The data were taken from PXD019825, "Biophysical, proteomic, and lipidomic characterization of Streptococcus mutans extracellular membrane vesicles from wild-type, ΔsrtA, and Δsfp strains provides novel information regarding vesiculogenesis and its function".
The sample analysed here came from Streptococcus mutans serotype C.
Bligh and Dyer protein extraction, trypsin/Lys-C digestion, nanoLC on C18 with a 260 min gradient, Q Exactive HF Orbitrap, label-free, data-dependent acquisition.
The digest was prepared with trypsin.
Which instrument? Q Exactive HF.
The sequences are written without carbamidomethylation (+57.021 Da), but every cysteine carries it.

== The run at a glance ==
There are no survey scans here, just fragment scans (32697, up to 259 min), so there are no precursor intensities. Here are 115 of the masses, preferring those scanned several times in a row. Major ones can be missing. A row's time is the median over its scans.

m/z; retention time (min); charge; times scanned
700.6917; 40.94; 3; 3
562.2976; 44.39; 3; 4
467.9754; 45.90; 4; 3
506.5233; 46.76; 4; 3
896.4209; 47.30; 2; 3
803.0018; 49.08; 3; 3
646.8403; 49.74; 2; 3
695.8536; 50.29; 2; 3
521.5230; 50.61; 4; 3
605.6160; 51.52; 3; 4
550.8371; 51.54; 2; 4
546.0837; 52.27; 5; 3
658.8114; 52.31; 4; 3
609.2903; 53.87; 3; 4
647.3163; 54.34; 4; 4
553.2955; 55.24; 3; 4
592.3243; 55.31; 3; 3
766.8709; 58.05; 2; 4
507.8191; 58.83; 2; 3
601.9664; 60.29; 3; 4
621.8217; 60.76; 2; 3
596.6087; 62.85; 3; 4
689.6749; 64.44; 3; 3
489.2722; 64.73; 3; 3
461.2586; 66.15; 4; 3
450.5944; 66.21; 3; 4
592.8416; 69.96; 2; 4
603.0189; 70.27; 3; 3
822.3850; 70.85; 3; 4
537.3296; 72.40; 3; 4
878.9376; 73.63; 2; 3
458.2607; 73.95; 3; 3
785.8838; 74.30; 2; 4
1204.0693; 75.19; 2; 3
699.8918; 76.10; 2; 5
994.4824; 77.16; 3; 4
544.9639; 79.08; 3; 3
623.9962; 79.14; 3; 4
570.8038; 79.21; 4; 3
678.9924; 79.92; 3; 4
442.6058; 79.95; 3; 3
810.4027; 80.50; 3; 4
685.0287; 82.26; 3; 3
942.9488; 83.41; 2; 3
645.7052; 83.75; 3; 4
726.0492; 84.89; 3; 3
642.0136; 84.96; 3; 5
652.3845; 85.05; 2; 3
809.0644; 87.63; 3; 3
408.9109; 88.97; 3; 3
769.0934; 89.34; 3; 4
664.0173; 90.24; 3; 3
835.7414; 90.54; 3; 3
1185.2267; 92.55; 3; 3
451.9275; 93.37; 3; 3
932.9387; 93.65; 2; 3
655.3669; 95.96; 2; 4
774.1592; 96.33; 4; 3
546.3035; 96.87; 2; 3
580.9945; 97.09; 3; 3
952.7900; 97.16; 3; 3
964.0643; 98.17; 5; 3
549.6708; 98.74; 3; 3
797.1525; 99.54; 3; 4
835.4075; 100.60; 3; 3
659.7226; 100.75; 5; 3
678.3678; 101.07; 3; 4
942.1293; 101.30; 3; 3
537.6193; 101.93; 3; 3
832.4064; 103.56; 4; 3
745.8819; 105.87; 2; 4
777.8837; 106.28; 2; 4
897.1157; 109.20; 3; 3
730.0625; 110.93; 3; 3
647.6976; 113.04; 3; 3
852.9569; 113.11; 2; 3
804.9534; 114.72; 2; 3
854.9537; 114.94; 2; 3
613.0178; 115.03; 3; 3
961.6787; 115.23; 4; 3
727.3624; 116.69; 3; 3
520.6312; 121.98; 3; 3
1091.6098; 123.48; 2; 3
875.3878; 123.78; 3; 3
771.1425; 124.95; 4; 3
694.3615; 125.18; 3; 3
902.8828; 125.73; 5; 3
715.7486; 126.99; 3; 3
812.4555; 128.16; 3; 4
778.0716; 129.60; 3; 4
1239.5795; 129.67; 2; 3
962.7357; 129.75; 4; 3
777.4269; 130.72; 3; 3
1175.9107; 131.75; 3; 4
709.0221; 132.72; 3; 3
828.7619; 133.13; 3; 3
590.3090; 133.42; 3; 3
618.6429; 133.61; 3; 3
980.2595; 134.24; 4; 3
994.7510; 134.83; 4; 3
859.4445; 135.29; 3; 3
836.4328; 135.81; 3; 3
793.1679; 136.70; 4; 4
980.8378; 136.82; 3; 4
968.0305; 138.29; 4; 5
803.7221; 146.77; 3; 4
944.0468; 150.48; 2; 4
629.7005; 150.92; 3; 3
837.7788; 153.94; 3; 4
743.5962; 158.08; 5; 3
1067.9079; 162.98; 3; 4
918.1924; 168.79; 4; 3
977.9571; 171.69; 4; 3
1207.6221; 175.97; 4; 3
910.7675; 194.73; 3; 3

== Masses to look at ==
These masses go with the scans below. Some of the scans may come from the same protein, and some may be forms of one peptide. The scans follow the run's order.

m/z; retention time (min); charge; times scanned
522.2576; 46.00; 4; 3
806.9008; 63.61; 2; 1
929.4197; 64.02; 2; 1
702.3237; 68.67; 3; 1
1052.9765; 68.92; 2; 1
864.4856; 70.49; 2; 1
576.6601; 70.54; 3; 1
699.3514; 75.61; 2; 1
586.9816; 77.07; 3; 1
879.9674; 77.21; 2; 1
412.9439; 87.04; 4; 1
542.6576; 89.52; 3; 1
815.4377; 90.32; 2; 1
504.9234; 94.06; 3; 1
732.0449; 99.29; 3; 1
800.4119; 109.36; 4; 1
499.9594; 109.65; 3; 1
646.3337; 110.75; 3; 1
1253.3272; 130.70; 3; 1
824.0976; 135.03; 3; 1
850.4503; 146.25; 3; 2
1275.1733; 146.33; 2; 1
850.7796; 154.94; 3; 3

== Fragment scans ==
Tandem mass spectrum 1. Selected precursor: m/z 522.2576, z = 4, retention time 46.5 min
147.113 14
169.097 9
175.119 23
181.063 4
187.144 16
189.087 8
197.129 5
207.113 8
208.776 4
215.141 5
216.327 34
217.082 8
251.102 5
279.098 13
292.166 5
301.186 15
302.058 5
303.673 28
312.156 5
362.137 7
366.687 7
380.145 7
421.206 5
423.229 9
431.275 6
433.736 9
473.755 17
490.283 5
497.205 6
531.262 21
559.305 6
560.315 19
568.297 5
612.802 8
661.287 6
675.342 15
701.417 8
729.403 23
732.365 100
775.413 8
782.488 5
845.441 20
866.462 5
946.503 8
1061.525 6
Best hit: YKEIQEAYDTLGDEQKR
Reliability: 99%
Source protein: Chaperone protein DnaJ (dnaJ, Q8DWH2)
Peaks accounted for:
mz,ion
175.119,y1
431.275,y3
560.315,y4
675.342,y5
732.365,y6
366.687,y6^2+
845.441,y7
423.229,y7^2+
946.503,y8
473.755,y8^2+
1061.525,y9
531.262,y9^2+
612.802,y10^2+
292.166,b2
421.206,b3
187.144,int. TL-CO
189.087,int. DT-CO
197.129,int. TL-H2O
215.141,int. TL
217.082,int. DT
251.102,int. YD-CO
279.098,int. YD
362.137,int. YDT-H2O
380.145,int. YDT

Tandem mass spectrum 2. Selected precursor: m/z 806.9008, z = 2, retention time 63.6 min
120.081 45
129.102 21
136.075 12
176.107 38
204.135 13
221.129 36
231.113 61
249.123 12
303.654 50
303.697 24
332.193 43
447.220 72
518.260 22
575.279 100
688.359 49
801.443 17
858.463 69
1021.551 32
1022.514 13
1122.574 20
Best hit: FTAGNTYGLIGAN[+0.9840]GAGK
Reliability: 99%
Source protein: ATP-binding cassette domain-containing protein (IGS65_007565, A0AAX1K2G8)
Peaks accounted for:
mz,ion
204.135,y2
332.193,y4
447.220,y5
518.260,y6
575.279,y7
688.359,y8
801.443,y9
858.463,y10
1021.551,y11
1122.574,y12
249.123,b2
129.102,y1-H2O
231.113,b2-H2O
221.129,a2
120.081,immonium F
136.075,immonium Y

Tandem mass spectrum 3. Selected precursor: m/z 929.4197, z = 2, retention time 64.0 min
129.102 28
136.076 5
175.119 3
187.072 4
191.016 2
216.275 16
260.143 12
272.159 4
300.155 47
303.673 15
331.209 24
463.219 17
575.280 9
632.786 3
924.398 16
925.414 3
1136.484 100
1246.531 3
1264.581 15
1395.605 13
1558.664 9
Best hit: DAIYMKPDFSDEDGVR
Reliability: 99%
Source protein: ATP-binding cassette domain-containing protein (IGS65_007565, A0AAX1K2G8)
Peaks accounted for:
mz,ion
175.119,y1
331.209,y3
575.280,y5
924.398,y8
1136.484,y10
1264.581,y11
632.786,y11^2+
1395.605,y12
1558.664,y13
187.072,b2
300.155,b3
463.219,b4
272.159,a3
260.143,int. MK
136.076,immonium Y

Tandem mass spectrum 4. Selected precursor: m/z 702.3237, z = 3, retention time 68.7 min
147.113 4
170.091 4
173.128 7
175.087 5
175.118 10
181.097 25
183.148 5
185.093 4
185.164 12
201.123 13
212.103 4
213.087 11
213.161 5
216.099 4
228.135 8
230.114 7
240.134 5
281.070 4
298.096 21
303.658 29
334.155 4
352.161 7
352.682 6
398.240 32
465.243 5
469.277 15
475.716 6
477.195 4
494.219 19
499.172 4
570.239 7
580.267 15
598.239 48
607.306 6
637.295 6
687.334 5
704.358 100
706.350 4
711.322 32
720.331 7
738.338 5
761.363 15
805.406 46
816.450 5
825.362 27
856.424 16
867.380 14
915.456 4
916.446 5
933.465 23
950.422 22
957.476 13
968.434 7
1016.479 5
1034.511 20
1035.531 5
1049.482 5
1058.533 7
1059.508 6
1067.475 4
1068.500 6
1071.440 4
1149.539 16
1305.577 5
Best hit: CHGSGVINMDTQTPLGMMR
Reliability: 90%
Source protein: Chaperone protein DnaJ (dnaJ, Q8DWH2)
Peaks accounted for:
mz,ion
175.118,y1
494.219,y4
607.306,y5
704.358,y6
352.682,y6^2+
805.406,y7
933.465,y8
1034.511,y9
1149.539,y10
298.096,b2
499.172,b5
598.239,b6
711.322,b7
825.362,b8
1071.440,b10
477.195,y4-NH3
687.334,y6-NH3
915.456,y8-H2O
916.446,y8-NH3
185.164,int. VI-CO
212.103,int. TQ-H2O
213.161,int. VI
228.135,int. IN
230.114,int. TQ

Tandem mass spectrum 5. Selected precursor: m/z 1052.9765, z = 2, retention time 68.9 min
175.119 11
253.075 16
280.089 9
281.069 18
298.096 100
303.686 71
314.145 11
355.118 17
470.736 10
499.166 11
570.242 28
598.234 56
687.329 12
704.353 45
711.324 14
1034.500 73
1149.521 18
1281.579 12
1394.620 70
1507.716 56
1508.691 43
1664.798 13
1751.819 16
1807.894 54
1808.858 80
The same neutral mass as scan 4, in a different charge state and at about the same time. Shared peaks include scan 4's b2, b5, b6, b7, y1, y6, y9 and y10.
Best hit: CHGSGVINMDTQTPLGMMR
Reliability: 99%
Source protein: Chaperone protein DnaJ (dnaJ, Q8DWH2)
Peaks accounted for:
mz,ion
175.119,y1
704.353,y6
1034.500,y9
1149.521,y10
1394.620,y12
1507.716,y13
298.096,b2
355.118,b3
499.166,b5
598.234,b6
711.324,b7
687.329,y6-NH3
280.089,b2-H2O
570.242,a6

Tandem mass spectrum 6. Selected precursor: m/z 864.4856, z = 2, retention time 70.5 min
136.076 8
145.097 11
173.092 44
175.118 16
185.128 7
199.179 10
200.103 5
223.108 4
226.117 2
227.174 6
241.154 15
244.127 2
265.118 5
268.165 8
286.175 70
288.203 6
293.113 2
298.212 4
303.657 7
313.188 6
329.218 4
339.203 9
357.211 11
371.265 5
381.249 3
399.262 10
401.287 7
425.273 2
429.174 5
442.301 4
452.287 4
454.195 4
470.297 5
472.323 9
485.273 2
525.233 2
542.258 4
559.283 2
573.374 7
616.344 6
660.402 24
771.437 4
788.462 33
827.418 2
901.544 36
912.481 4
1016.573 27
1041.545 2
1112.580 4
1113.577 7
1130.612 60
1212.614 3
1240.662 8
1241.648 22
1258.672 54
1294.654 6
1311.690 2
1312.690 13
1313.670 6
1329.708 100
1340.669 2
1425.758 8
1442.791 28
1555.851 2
Best hit: TAIIAQNDIQSTALIR
Reliability: 99%
Source protein: ATP-binding cassette domain-containing protein (IGS65_007565, A0AAX1K2G8)
Peaks accounted for:
mz,ion
175.118,y1
288.203,y2
401.287,y3
472.323,y4
573.374,y5
660.402,y6
788.462,y7
901.544,y8
1016.573,y9
1130.612,y10
1258.672,y11
1329.708,y12
1442.791,y13
173.092,b2
286.175,b3
399.262,b4
470.297,b5
827.418,b8
771.437,y7-NH3
1240.662,y11-H2O
1241.648,y11-NH3
1311.690,y12-H2O
1312.690,y12-NH3
1425.758,y13-NH3
268.165,b3-H2O
381.249,b4-H2O
452.287,b5-H2O
145.097,a2
371.265,a4
442.301,a5
185.128,int. AI
199.179,int. II-CO
200.103,int. AQ
227.174,int. II
298.212,int. AII
313.188,int. IAQ
429.174,int. AQND

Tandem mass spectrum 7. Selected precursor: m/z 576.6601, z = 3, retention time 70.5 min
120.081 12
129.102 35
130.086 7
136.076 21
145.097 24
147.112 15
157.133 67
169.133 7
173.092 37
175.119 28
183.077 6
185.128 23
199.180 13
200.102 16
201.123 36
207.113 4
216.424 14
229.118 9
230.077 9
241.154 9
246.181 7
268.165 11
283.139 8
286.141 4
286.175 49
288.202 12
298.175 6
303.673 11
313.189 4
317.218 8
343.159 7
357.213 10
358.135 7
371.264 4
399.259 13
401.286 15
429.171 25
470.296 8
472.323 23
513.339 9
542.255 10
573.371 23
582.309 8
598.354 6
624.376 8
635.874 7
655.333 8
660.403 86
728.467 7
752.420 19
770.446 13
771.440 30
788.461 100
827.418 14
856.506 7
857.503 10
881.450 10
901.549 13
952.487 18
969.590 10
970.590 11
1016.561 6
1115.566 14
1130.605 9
Same neutral mass as scan 6, in a different charge state and at about the same time. Shared peaks include scan 6's y2, y3, y4, y5, y6, y7, y8 and y10.
Best hit: TAIIAQNDIQSTALIR
Reliability: 99%
Source protein: ATP-binding cassette domain-containing protein (IGS65_007565, A0AAX1K2G8)
Peaks accounted for:
mz,ion
175.119,y1
288.202,y2
401.286,y3
472.323,y4
573.371,y5
660.403,y6
788.461,y7
901.549,y8
1130.605,y10
173.092,b2
286.175,b3
399.259,b4
470.296,b5
598.354,b6
827.418,b8
770.446,y7-H2O
771.440,y7-NH3
268.165,b3-H2O
145.097,a2
371.264,a4
157.133,int. AI-CO
185.128,int. AI
200.102,int. AQ
201.123,int. DI-CO
229.118,int. DI
230.077,int. ND
313.189,int. IAQ
343.159,int. NDI
358.135,int. QND
429.171,int. AQND

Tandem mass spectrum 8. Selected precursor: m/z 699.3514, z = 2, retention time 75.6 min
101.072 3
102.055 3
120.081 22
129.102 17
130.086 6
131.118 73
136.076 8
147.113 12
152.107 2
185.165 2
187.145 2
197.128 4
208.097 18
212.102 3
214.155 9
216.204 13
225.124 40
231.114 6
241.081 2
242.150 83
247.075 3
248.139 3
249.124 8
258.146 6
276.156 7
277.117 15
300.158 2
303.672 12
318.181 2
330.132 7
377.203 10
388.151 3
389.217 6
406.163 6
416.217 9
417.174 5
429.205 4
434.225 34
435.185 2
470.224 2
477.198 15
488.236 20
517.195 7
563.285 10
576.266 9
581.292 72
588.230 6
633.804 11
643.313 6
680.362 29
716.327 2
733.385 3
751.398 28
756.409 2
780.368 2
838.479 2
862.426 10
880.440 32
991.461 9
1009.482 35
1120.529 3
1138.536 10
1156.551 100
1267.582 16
Best hit: LQFEEAVFGTEK
Reliability: 99%
Source protein: Chaperone protein DnaJ (dnaJ, Q8DWH2)
Peaks accounted for:
mz,ion
147.113,y1
276.156,y2
377.203,y3
434.225,y4
581.292,y5
680.362,y6
751.398,y7
880.440,y8
1009.482,y9
1156.551,y10
242.150,b2
389.217,b3
129.102,y1-H2O
130.086,y1-NH3
258.146,y2-H2O
416.217,y4-H2O
563.285,y5-H2O
733.385,y7-H2O
862.426,y8-H2O
1138.536,y10-H2O
1267.582,y11-NH3
633.804,y11-H2O^2+
225.124,b2-NH3
214.155,a2
249.124,int. FE-CO
277.117,int. FE
300.158,int. EAV
318.181,int. AVF
330.132,int. EEA
388.151,int. FEE-H2O
406.163,int. FEE
435.185,int. FGTE
477.198,int. FEEA
101.072,immonium Q
102.055,immonium E
120.081,immonium F

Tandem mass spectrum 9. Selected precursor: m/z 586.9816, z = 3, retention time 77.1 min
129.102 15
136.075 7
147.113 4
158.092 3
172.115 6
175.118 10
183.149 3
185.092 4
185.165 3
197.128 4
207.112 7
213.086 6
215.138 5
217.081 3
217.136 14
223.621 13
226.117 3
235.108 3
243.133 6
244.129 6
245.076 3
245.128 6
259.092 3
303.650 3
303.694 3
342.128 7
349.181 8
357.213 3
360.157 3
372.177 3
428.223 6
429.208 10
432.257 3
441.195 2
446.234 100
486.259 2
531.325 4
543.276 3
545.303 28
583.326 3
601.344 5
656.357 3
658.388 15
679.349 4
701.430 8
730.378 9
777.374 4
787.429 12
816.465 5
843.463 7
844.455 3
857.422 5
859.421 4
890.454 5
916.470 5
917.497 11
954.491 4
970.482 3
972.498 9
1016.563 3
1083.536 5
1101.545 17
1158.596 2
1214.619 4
Best hit: MLDKIELEEIVPSSR
Reliability: 99%
Source protein: ATP-binding cassette domain-containing protein (IGS65_007565, A0AAX1K2G8)
Peaks accounted for:
mz,ion
175.118,y1
349.181,y3
446.234,y4
223.621,y4^2+
545.303,y5
658.388,y6
787.429,y7
916.470,y8
1158.596,y10
245.128,b2
360.157,b3
730.378,b6
843.463,b7
972.498,b8
1101.545,b9
1214.619,b10
158.092,y1-NH3
428.223,y4-H2O
429.208,y4-NH3
583.326,b5-H2O
954.491,b8-H2O
1083.536,b9-H2O
217.136,a2
185.092,int. PS
197.128,int. VP
215.138,int. IE-CO
243.133,int. IE
244.129,int. DK
259.092,int. EE
357.213,int. LDK
372.177,int. ELE

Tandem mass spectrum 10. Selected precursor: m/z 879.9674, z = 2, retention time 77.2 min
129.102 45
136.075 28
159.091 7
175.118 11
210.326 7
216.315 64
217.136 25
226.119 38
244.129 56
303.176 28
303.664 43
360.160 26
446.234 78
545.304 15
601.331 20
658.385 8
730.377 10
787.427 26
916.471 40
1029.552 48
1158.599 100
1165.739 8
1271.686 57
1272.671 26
Same neutral mass as scan 9, in a different charge state and at about the same time. Recurring here: that scan's b6, y1, y4, y5, y6, y7, y8 and y10.
Best hit: MLDKIELEEIVPSSR
Reliability: 99%
Source protein: ATP-binding cassette domain-containing protein (IGS65_007565, A0AAX1K2G8)
Peaks accounted for:
mz,ion
175.118,y1
446.234,y4
545.304,y5
658.385,y6
787.427,y7
916.471,y8
1029.552,y9
1158.599,y10
1271.686,y11
360.160,b3
601.331,b5
730.377,b6
217.136,a2
244.129,int. DK

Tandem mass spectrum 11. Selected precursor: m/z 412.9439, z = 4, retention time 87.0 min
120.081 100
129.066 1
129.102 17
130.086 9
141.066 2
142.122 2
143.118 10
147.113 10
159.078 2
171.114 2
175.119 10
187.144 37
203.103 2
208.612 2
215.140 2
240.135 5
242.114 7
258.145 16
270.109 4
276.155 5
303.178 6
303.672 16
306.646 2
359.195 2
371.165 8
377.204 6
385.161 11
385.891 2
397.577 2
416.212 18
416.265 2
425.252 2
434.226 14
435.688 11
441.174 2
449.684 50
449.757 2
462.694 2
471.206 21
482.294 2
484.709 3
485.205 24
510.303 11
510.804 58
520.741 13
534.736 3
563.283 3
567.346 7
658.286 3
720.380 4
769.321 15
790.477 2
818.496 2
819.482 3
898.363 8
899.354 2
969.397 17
Compared with scan 8, the neutral mass is about 251.06 Da heavier. Shared peaks include that scan's y1, y2, y3 and y4.
Best hit: VNLQFEEAVFGTEK + a calcium ion in place of two protons (+37.947 Da) (site open)
Reliability: 90%
Source protein: Chaperone protein DnaJ (dnaJ, Q8DWH2)
Peaks accounted for:
mz,ion
147.113,y1
276.155,y2
377.204,y3
434.226,y4
769.321,b6
898.363,b7
969.397,b8
129.102,y1-H2O
130.086,y1-NH3
258.145,y2-H2O
359.195,y3-H2O
416.212,y4-H2O
208.612,y4-H2O^2+
563.283,y5-H2O
120.081,immonium F

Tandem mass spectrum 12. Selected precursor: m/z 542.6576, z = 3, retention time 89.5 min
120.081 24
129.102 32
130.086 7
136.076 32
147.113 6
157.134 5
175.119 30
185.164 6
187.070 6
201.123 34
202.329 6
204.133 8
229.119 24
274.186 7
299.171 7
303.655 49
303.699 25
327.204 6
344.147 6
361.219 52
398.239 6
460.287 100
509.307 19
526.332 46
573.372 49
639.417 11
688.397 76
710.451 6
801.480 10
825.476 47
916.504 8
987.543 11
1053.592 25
Best hit: KAINVLADLDIVSVR
Reliability: 99%
Source protein: GntR family transcriptional regulator (IGS65_002930, A0AAX1K4J9)
Peaks accounted for:
mz,ion
175.119,y1
274.186,y2
361.219,y3
460.287,y4
573.372,y5
688.397,y6
801.480,y7
916.504,y8
987.543,y9
526.332,b5
639.417,b6
710.451,b7
825.476,b8
1053.592,b10
509.307,b5-NH3
187.070,int. AD
201.123,int. DL-CO
229.119,int. DL
299.171,int. AIN
327.204,int. INV
344.147,int. DLD
398.239,int. AINV

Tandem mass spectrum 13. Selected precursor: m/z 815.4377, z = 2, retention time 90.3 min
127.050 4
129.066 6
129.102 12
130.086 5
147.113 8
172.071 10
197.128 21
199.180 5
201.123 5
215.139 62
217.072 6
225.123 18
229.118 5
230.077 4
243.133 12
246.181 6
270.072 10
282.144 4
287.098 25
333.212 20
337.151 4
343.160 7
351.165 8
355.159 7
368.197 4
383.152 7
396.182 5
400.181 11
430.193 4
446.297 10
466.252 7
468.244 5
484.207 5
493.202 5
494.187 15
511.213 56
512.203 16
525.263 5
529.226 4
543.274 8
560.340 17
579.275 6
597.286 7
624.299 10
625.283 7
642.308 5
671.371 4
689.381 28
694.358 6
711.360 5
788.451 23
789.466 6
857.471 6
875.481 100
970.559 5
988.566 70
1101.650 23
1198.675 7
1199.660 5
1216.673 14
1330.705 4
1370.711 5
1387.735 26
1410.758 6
Best hit: EIGNDLLSVENLSVK
Reliability: 99%
Source protein: ATP-binding cassette domain-containing protein (IGS65_007565, A0AAX1K2G8)
Peaks accounted for:
mz,ion
147.113,y1
246.181,y2
333.212,y3
446.297,y4
560.340,y5
689.381,y6
788.451,y7
875.481,y8
988.566,y9
1101.650,y10
1216.673,y11
1387.735,y13
243.133,b2
529.226,b5
642.308,b6
129.102,y1-H2O
130.086,y1-NH3
671.371,y6-H2O
857.471,y8-H2O
970.559,y9-H2O
1198.675,y11-H2O
1199.660,y11-NH3
1370.711,y13-NH3
225.123,b2-H2O
282.144,b3-H2O
511.213,b5-H2O
624.299,b6-H2O
625.283,b6-NH3
215.139,a2
172.071,int. GN
201.123,int. LS
229.118,int. DL
230.077,int. ND
287.098,int. GND
343.160,int. NDL
400.181,int. IGND
430.193,int. SVEN

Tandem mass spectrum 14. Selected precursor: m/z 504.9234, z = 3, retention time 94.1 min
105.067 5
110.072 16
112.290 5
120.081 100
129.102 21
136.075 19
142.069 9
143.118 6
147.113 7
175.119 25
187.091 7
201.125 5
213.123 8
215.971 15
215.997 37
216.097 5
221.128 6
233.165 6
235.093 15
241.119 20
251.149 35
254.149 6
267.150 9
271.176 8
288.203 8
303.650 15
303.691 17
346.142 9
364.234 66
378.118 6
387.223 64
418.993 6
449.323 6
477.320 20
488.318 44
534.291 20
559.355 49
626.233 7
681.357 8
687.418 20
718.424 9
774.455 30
Best hit: MMDTFLSQASLIR
Reliability: 99%
Source protein: GntR family transcriptional regulator (IGS65_002930, A0AAX1K4J9)
Peaks accounted for:
mz,ion
175.119,y1
288.203,y2
488.318,y4
559.355,y5
687.418,y6
774.455,y7
378.118,b3
626.233,b5
271.176,y2-NH3
235.093,a2
120.081,immonium F

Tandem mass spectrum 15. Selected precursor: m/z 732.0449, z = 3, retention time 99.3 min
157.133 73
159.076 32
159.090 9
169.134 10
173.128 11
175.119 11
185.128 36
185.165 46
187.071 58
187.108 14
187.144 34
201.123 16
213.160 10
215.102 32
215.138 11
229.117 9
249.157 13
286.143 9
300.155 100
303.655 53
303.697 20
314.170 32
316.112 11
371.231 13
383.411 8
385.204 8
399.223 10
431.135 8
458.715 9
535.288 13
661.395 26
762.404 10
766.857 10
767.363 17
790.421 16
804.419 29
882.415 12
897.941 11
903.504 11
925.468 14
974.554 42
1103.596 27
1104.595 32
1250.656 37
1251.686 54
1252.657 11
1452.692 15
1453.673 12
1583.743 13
Best hit: AIDVVIMGNQDLYNIMKEK
Reliability: 90%
Source protein: ATP-binding cassette domain-containing protein (IGS65_007565, A0AAX1K2G8)
Peaks accounted for:
mz,ion
535.288,y4
762.404,y6
925.468,y7
1452.692,y12
1583.743,y13
185.128,b2
300.155,b3
399.223,b4
157.133,a2
314.170,int. DVV

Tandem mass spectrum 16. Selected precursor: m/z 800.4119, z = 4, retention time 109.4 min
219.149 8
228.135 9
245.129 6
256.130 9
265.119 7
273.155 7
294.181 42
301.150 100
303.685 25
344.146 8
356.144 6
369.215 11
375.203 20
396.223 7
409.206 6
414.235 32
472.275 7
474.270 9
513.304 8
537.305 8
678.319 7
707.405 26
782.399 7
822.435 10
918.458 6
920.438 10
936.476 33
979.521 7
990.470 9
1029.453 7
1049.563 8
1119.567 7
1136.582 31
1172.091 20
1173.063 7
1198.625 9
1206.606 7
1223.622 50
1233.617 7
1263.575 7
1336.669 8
Best hit: SNVLVLDDPTNHLDLESISSLNDGLKDFK
Reliability: 90%
Source protein: ATP-binding cassette domain-containing protein (IGS65_007565, A0AAX1K2G8)
Peaks accounted for:
mz,ion
294.181,y2
409.206,y3
537.305,y4
707.405,y6
822.435,y7
936.476,y8
1049.563,y9
1136.582,y10
1223.622,y11
1172.091,y21^2+
301.150,b3
414.235,b4
513.304,b5
918.458,y8-H2O
1119.567,y10-NH3
1206.606,y11-NH3
396.223,b4-H2O
273.155,a3
228.135,int. LN
344.146,int. LDD
678.319,int. PTNHLD

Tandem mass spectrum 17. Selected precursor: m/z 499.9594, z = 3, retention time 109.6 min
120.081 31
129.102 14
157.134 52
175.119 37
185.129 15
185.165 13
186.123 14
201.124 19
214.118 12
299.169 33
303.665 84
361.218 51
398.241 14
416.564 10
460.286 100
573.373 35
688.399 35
Compared with scan 12, this peptide measures about 128.09 Da lighter. The peaks in common include that scan's y1, y3, y4, y5 and y6. Moved by the same mass: scan 12's b5 to 398.241 (b4 here).
Best hit: AINVLADLDIVSVR
Reliability: 99%
Source protein: GntR family transcriptional regulator (IGS65_002930, A0AAX1K4J9)
Peaks accounted for:
mz,ion
175.119,y1
361.218,y3
460.286,y4
573.373,y5
688.399,y6
185.129,b2
299.169,b3
398.241,b4
157.134,a2
186.123,int. NV-CO
214.118,int. NV

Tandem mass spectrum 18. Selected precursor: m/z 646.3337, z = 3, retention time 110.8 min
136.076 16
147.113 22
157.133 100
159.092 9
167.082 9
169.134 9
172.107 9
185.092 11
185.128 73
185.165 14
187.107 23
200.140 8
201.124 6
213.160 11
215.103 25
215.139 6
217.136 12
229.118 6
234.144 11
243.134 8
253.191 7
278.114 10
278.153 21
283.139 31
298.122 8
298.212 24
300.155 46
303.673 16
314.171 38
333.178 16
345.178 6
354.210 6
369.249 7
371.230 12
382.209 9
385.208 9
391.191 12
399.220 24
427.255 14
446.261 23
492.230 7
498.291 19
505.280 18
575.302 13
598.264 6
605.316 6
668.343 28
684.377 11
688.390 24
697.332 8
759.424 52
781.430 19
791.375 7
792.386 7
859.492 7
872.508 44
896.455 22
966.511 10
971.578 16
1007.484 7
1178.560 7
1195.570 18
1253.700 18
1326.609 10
Compared with scan 15, this peptide measures about 257.13 Da lighter. Recurring here: that scan's b2, b3 and b4. Shifted by that mass: that scan's y4 to 278.153 (y2 here), y6 to 505.280 (y4 here), y7 to 668.343 (y5 here), y12 to 1195.570 (y10 here), y13 to 1326.609 (y11 here).
Best hit: AIDVVIMGNQDLYNIMK
Reliability: 99%
Source protein: ATP-binding cassette domain-containing protein (IGS65_007565, A0AAX1K2G8)
Peaks accounted for:
mz,ion
147.113,y1
278.153,y2
505.280,y4
668.343,y5
781.430,y6
896.455,y7
1195.570,y10
1326.609,y11
185.128,b2
300.155,b3
399.220,b4
498.291,b5
1007.484,y8-NH3
1178.560,y10-NH3
157.133,a2
371.230,a4
185.165,int. VI-CO
187.107,int. DV-CO
201.124,int. ID-CO
213.160,int. VI
215.103,int. DV
229.118,int. ID
278.114,int. YN
314.171,int. DVV
427.255,int. IDVV
136.076,immonium Y
Probable co-eluting peptide: LALAPSMPGQVIALELGEK [z=3] - b3 298.212, y3 333.178, b4 369.249, y4 446.261, y5 575.302, b7 684.377, y6 688.390, y7 759.424, y8 872.508, b10 966.511, y9 971.578

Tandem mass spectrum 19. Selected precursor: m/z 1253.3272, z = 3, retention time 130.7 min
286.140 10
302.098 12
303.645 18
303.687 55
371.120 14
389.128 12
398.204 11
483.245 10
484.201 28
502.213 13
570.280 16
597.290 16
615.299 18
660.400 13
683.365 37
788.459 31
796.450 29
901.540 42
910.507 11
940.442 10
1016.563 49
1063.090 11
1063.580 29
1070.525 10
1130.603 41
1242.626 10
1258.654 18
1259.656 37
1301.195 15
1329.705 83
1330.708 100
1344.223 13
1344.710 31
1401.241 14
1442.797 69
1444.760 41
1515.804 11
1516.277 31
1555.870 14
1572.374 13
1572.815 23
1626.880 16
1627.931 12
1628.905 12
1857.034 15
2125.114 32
Best hit: IDGESILDNISFTLN[+0.9840]PGDKTAIIAQNDIQSTALIR
Reliability: 40%
Source protein: ATP-binding cassette domain-containing protein (IGS65_007565, A0AAX1K2G8), if the peptide is right
Peaks accounted for:
mz,ion
660.400,y6
788.459,y7
901.540,y8
1016.563,y9
1130.603,y10
1258.654,y11
1329.705,y12
1442.797,y13
1555.870,y14
1063.090,y20^2+
1301.195,y24^2+
1344.710,y25^2+
1401.241,y26^2+
1515.804,y28^2+
1628.905,y30^2+
286.140,b3
502.213,b5
615.299,b6
1070.525,b10
484.201,b5-H2O
597.290,b6-H2O
940.442,b9-NH3
302.098,int. DGE
389.128,int. DGES
398.204,int. PGDK
1330.708,y12 M+1

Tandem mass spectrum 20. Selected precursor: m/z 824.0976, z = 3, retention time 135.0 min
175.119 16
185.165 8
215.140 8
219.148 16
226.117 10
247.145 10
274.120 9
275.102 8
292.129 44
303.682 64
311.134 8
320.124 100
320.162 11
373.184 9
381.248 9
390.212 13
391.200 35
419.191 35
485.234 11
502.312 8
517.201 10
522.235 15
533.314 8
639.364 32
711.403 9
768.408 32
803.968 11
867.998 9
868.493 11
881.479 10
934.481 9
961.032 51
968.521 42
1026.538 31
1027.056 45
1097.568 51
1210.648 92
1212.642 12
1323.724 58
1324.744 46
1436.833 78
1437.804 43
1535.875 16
Best hit: no confident match

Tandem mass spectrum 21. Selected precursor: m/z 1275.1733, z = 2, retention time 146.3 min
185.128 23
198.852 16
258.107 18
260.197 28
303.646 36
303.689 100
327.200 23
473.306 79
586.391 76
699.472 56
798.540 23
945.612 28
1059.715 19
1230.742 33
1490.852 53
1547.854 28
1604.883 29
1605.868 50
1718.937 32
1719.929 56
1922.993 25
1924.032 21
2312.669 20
Best hit: LAGQGEAGFNGGPYGDLFVIINVLK
Reliability: 99%
Source protein: Chaperone protein DnaJ (dnaJ, Q8DWH2)
Peaks accounted for:
mz,ion
260.197,y2
473.306,y4
586.391,y5
699.472,y6
798.540,y7
945.612,y8
1230.742,y11
1490.852,y13
1604.883,y15
1718.937,y16
185.128,b2
258.107,int. GEA
327.200,int. INV
1719.929,y16 M+1

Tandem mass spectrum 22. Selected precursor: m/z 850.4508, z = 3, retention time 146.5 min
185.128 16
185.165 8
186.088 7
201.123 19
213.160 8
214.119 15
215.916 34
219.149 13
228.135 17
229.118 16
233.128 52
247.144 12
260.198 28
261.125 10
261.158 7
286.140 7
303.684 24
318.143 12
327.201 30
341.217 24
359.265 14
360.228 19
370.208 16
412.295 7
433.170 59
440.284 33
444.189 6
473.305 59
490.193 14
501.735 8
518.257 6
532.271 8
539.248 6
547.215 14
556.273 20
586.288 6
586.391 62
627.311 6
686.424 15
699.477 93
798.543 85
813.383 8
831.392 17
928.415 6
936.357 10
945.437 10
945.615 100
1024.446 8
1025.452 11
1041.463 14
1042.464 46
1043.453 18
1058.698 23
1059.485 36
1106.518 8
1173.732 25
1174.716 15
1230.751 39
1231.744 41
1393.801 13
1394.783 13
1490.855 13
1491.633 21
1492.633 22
Same neutral mass as scan 21, at another charge and at about the same time. Shared peaks include that scan's y2, y4, y5, y6, y7, y8, y11 and y13.
Best hit: LAGQGEAGFNGGPYGDLFVIINVLK
Reliability: 99%
Source protein: Chaperone protein DnaJ (dnaJ, Q8DWH2)
Peaks accounted for:
mz,ion
260.198,y2
359.265,y3
473.305,y4
586.391,y5
699.477,y6
798.543,y7
945.615,y8
1058.698,y9
1173.732,y10
1230.751,y11
1393.801,y12
1490.855,y13
185.128,b2
370.208,b4
556.273,b6
627.311,b7
831.392,b9
945.437,b10
1059.485,b12
1491.633,b16
539.248,b6-NH3
813.383,b9-H2O
928.415,b10-NH3
1041.463,b12-H2O
1042.464,b12-NH3
185.165,int. VI-CO
186.088,int. GQ
201.123,int. DL-CO
213.160,int. VI
214.119,int. NV
219.149,int. FV-CO
228.135,int. IN
229.118,int. DL
233.128,int. PY-CO
247.144,int. FV
261.125,int. PY
261.158,int. LF
286.140,int. GDL
318.143,int. GPY
327.201,int. INV
341.217,int. IIN
360.228,int. LFV
433.170,int. PYGD
440.284,int. VIIN
1231.744,y11 M+1
1492.633,b16 M+1

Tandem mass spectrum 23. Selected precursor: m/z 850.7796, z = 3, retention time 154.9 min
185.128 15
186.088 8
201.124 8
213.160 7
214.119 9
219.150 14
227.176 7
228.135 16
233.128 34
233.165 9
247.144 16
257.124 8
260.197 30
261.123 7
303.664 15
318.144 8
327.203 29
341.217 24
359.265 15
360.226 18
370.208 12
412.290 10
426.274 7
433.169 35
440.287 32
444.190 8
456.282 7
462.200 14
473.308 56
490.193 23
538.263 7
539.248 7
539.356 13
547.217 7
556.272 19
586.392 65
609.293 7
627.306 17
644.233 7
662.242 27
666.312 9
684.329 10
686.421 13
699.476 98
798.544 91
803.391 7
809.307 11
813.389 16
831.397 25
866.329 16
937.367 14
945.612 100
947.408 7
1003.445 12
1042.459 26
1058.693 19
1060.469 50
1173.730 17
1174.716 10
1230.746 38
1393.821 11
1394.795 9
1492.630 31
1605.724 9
Against scan 21, this peptide measures about 0.98 Da heavier. The peaks in common include that scan's b2, y2, y4, y5, y6, y7, y8 and y11.
Best hit: LAGQGEAGFN[+0.9840]GGPYGDLFVIINVLK
Reliability: 95%
Source protein: Chaperone protein DnaJ (dnaJ, Q8DWH2)
Peaks accounted for:
mz,ion
260.197,y2
359.265,y3
473.308,y4
586.392,y5
699.476,y6
798.544,y7
945.612,y8
1058.693,y9
1173.730,y10
1230.746,y11
185.128,b2
370.208,b4
556.272,b6
627.306,b7
684.329,b8
831.397,b9
1003.445,b11
1060.469,b12
1492.630,b16
1605.724,b17
456.282,y4-NH3
538.263,b6-H2O
539.248,b6-NH3
609.293,b7-H2O
813.389,b9-H2O
1042.459,b12-H2O
186.088,int. GQ
213.160,int. VI
214.119,int. NV
219.150,int. FV-CO
227.176,int. II
228.135,int. IN
233.128,int. PY-CO
247.144,int. FV
257.124,int. AGQ
261.123,int. PY
318.144,int. GPY
327.203,int. INV
341.217,int. IIN
360.226,int. LFV
433.169,int. PYGD
440.287,int. VIIN

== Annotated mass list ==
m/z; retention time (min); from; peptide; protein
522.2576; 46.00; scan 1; YKEIQEAYDTLGDEQKR; dnaJ
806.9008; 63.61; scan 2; FTAGNTYGLIGAN[+0.9840]GAGK; ATP-binding cassette domain-containing protein (A0AAX1K2G8)
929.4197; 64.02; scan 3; DAIYMKPDFSDEDGVR; ATP-binding cassette domain-containing protein (A0AAX1K2G8)
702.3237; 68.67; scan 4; CHGSGVINMDTQTPLGMMR; dnaJ
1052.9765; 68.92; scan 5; CHGSGVINMDTQTPLGMMR; dnaJ
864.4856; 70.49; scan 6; TAIIAQNDIQSTALIR; ATP-binding cassette domain-containing protein (A0AAX1K2G8)
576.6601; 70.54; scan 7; TAIIAQNDIQSTALIR; ATP-binding cassette domain-containing protein (A0AAX1K2G8)
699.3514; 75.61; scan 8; LQFEEAVFGTEK; dnaJ
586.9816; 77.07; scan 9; MLDKIELEEIVPSSR; ATP-binding cassette domain-containing protein (A0AAX1K2G8)
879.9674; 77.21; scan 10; MLDKIELEEIVPSSR; ATP-binding cassette domain-containing protein (A0AAX1K2G8)
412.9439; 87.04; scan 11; VNLQFEEAVFGTEK, carrying a calcium ion in place of two protons (+37.947 Da) at an undetermined site; dnaJ
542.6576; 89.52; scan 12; KAINVLADLDIVSVR; GntR family transcriptional regulator (A0AAX1K4J9)
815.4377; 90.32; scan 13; EIGNDLLSVENLSVK; ATP-binding cassette domain-containing protein (A0AAX1K2G8)
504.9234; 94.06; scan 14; MMDTFLSQASLIR; GntR family transcriptional regulator (A0AAX1K4J9)
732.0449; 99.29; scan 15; AIDVVIMGNQDLYNIMKEK; ATP-binding cassette domain-containing protein (A0AAX1K2G8)
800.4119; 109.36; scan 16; SNVLVLDDPTNHLDLESISSLNDGLKDFK; ATP-binding cassette domain-containing protein (A0AAX1K2G8)
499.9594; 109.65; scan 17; AINVLADLDIVSVR; GntR family transcriptional regulator (A0AAX1K4J9)
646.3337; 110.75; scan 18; AIDVVIMGNQDLYNIMK; ATP-binding cassette domain-containing protein (A0AAX1K2G8)
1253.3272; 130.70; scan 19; IDGESILDNISFTLN[+0.9840]PGDKTAIIAQNDIQSTALIR (only a guess); ATP-binding cassette domain-containing protein (A0AAX1K2G8), if the peptide is right
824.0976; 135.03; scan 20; unassigned; -
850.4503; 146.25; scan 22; LAGQGEAGFNGGPYGDLFVIINVLK; dnaJ
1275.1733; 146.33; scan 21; LAGQGEAGFNGGPYGDLFVIINVLK; dnaJ
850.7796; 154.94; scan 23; LAGQGEAGFN[+0.9840]GGPYGDLFVIINVLK; dnaJ

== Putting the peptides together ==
- Scans 1, 4, 5, 8, 11, 21, 22 and 23: 5 peptides of Chaperone protein DnaJ (dnaJ, Q8DWH2). These scans cover residues 46-62, 123-136, 166-184 and 234-258 of its 377 residues.
- Scans 2, 3, 6, 7, 9, 10, 13, 15, 16 and 18: 8 peptides of ATP-binding cassette domain-containing protein (IGS65_007565, A0AAX1K2G8). These scans cover residues 24-40, 81-115, 288-302, 314-328, 348-363 and 457-485 of its 539 residues. Scan 19 may belong here too.
- Scans 12, 14 and 17: 3 peptides of GntR family transcriptional regulator (IGS65_002930, A0AAX1K4J9). These scans cover residues 54-68 and 118-130 of its 210 residues.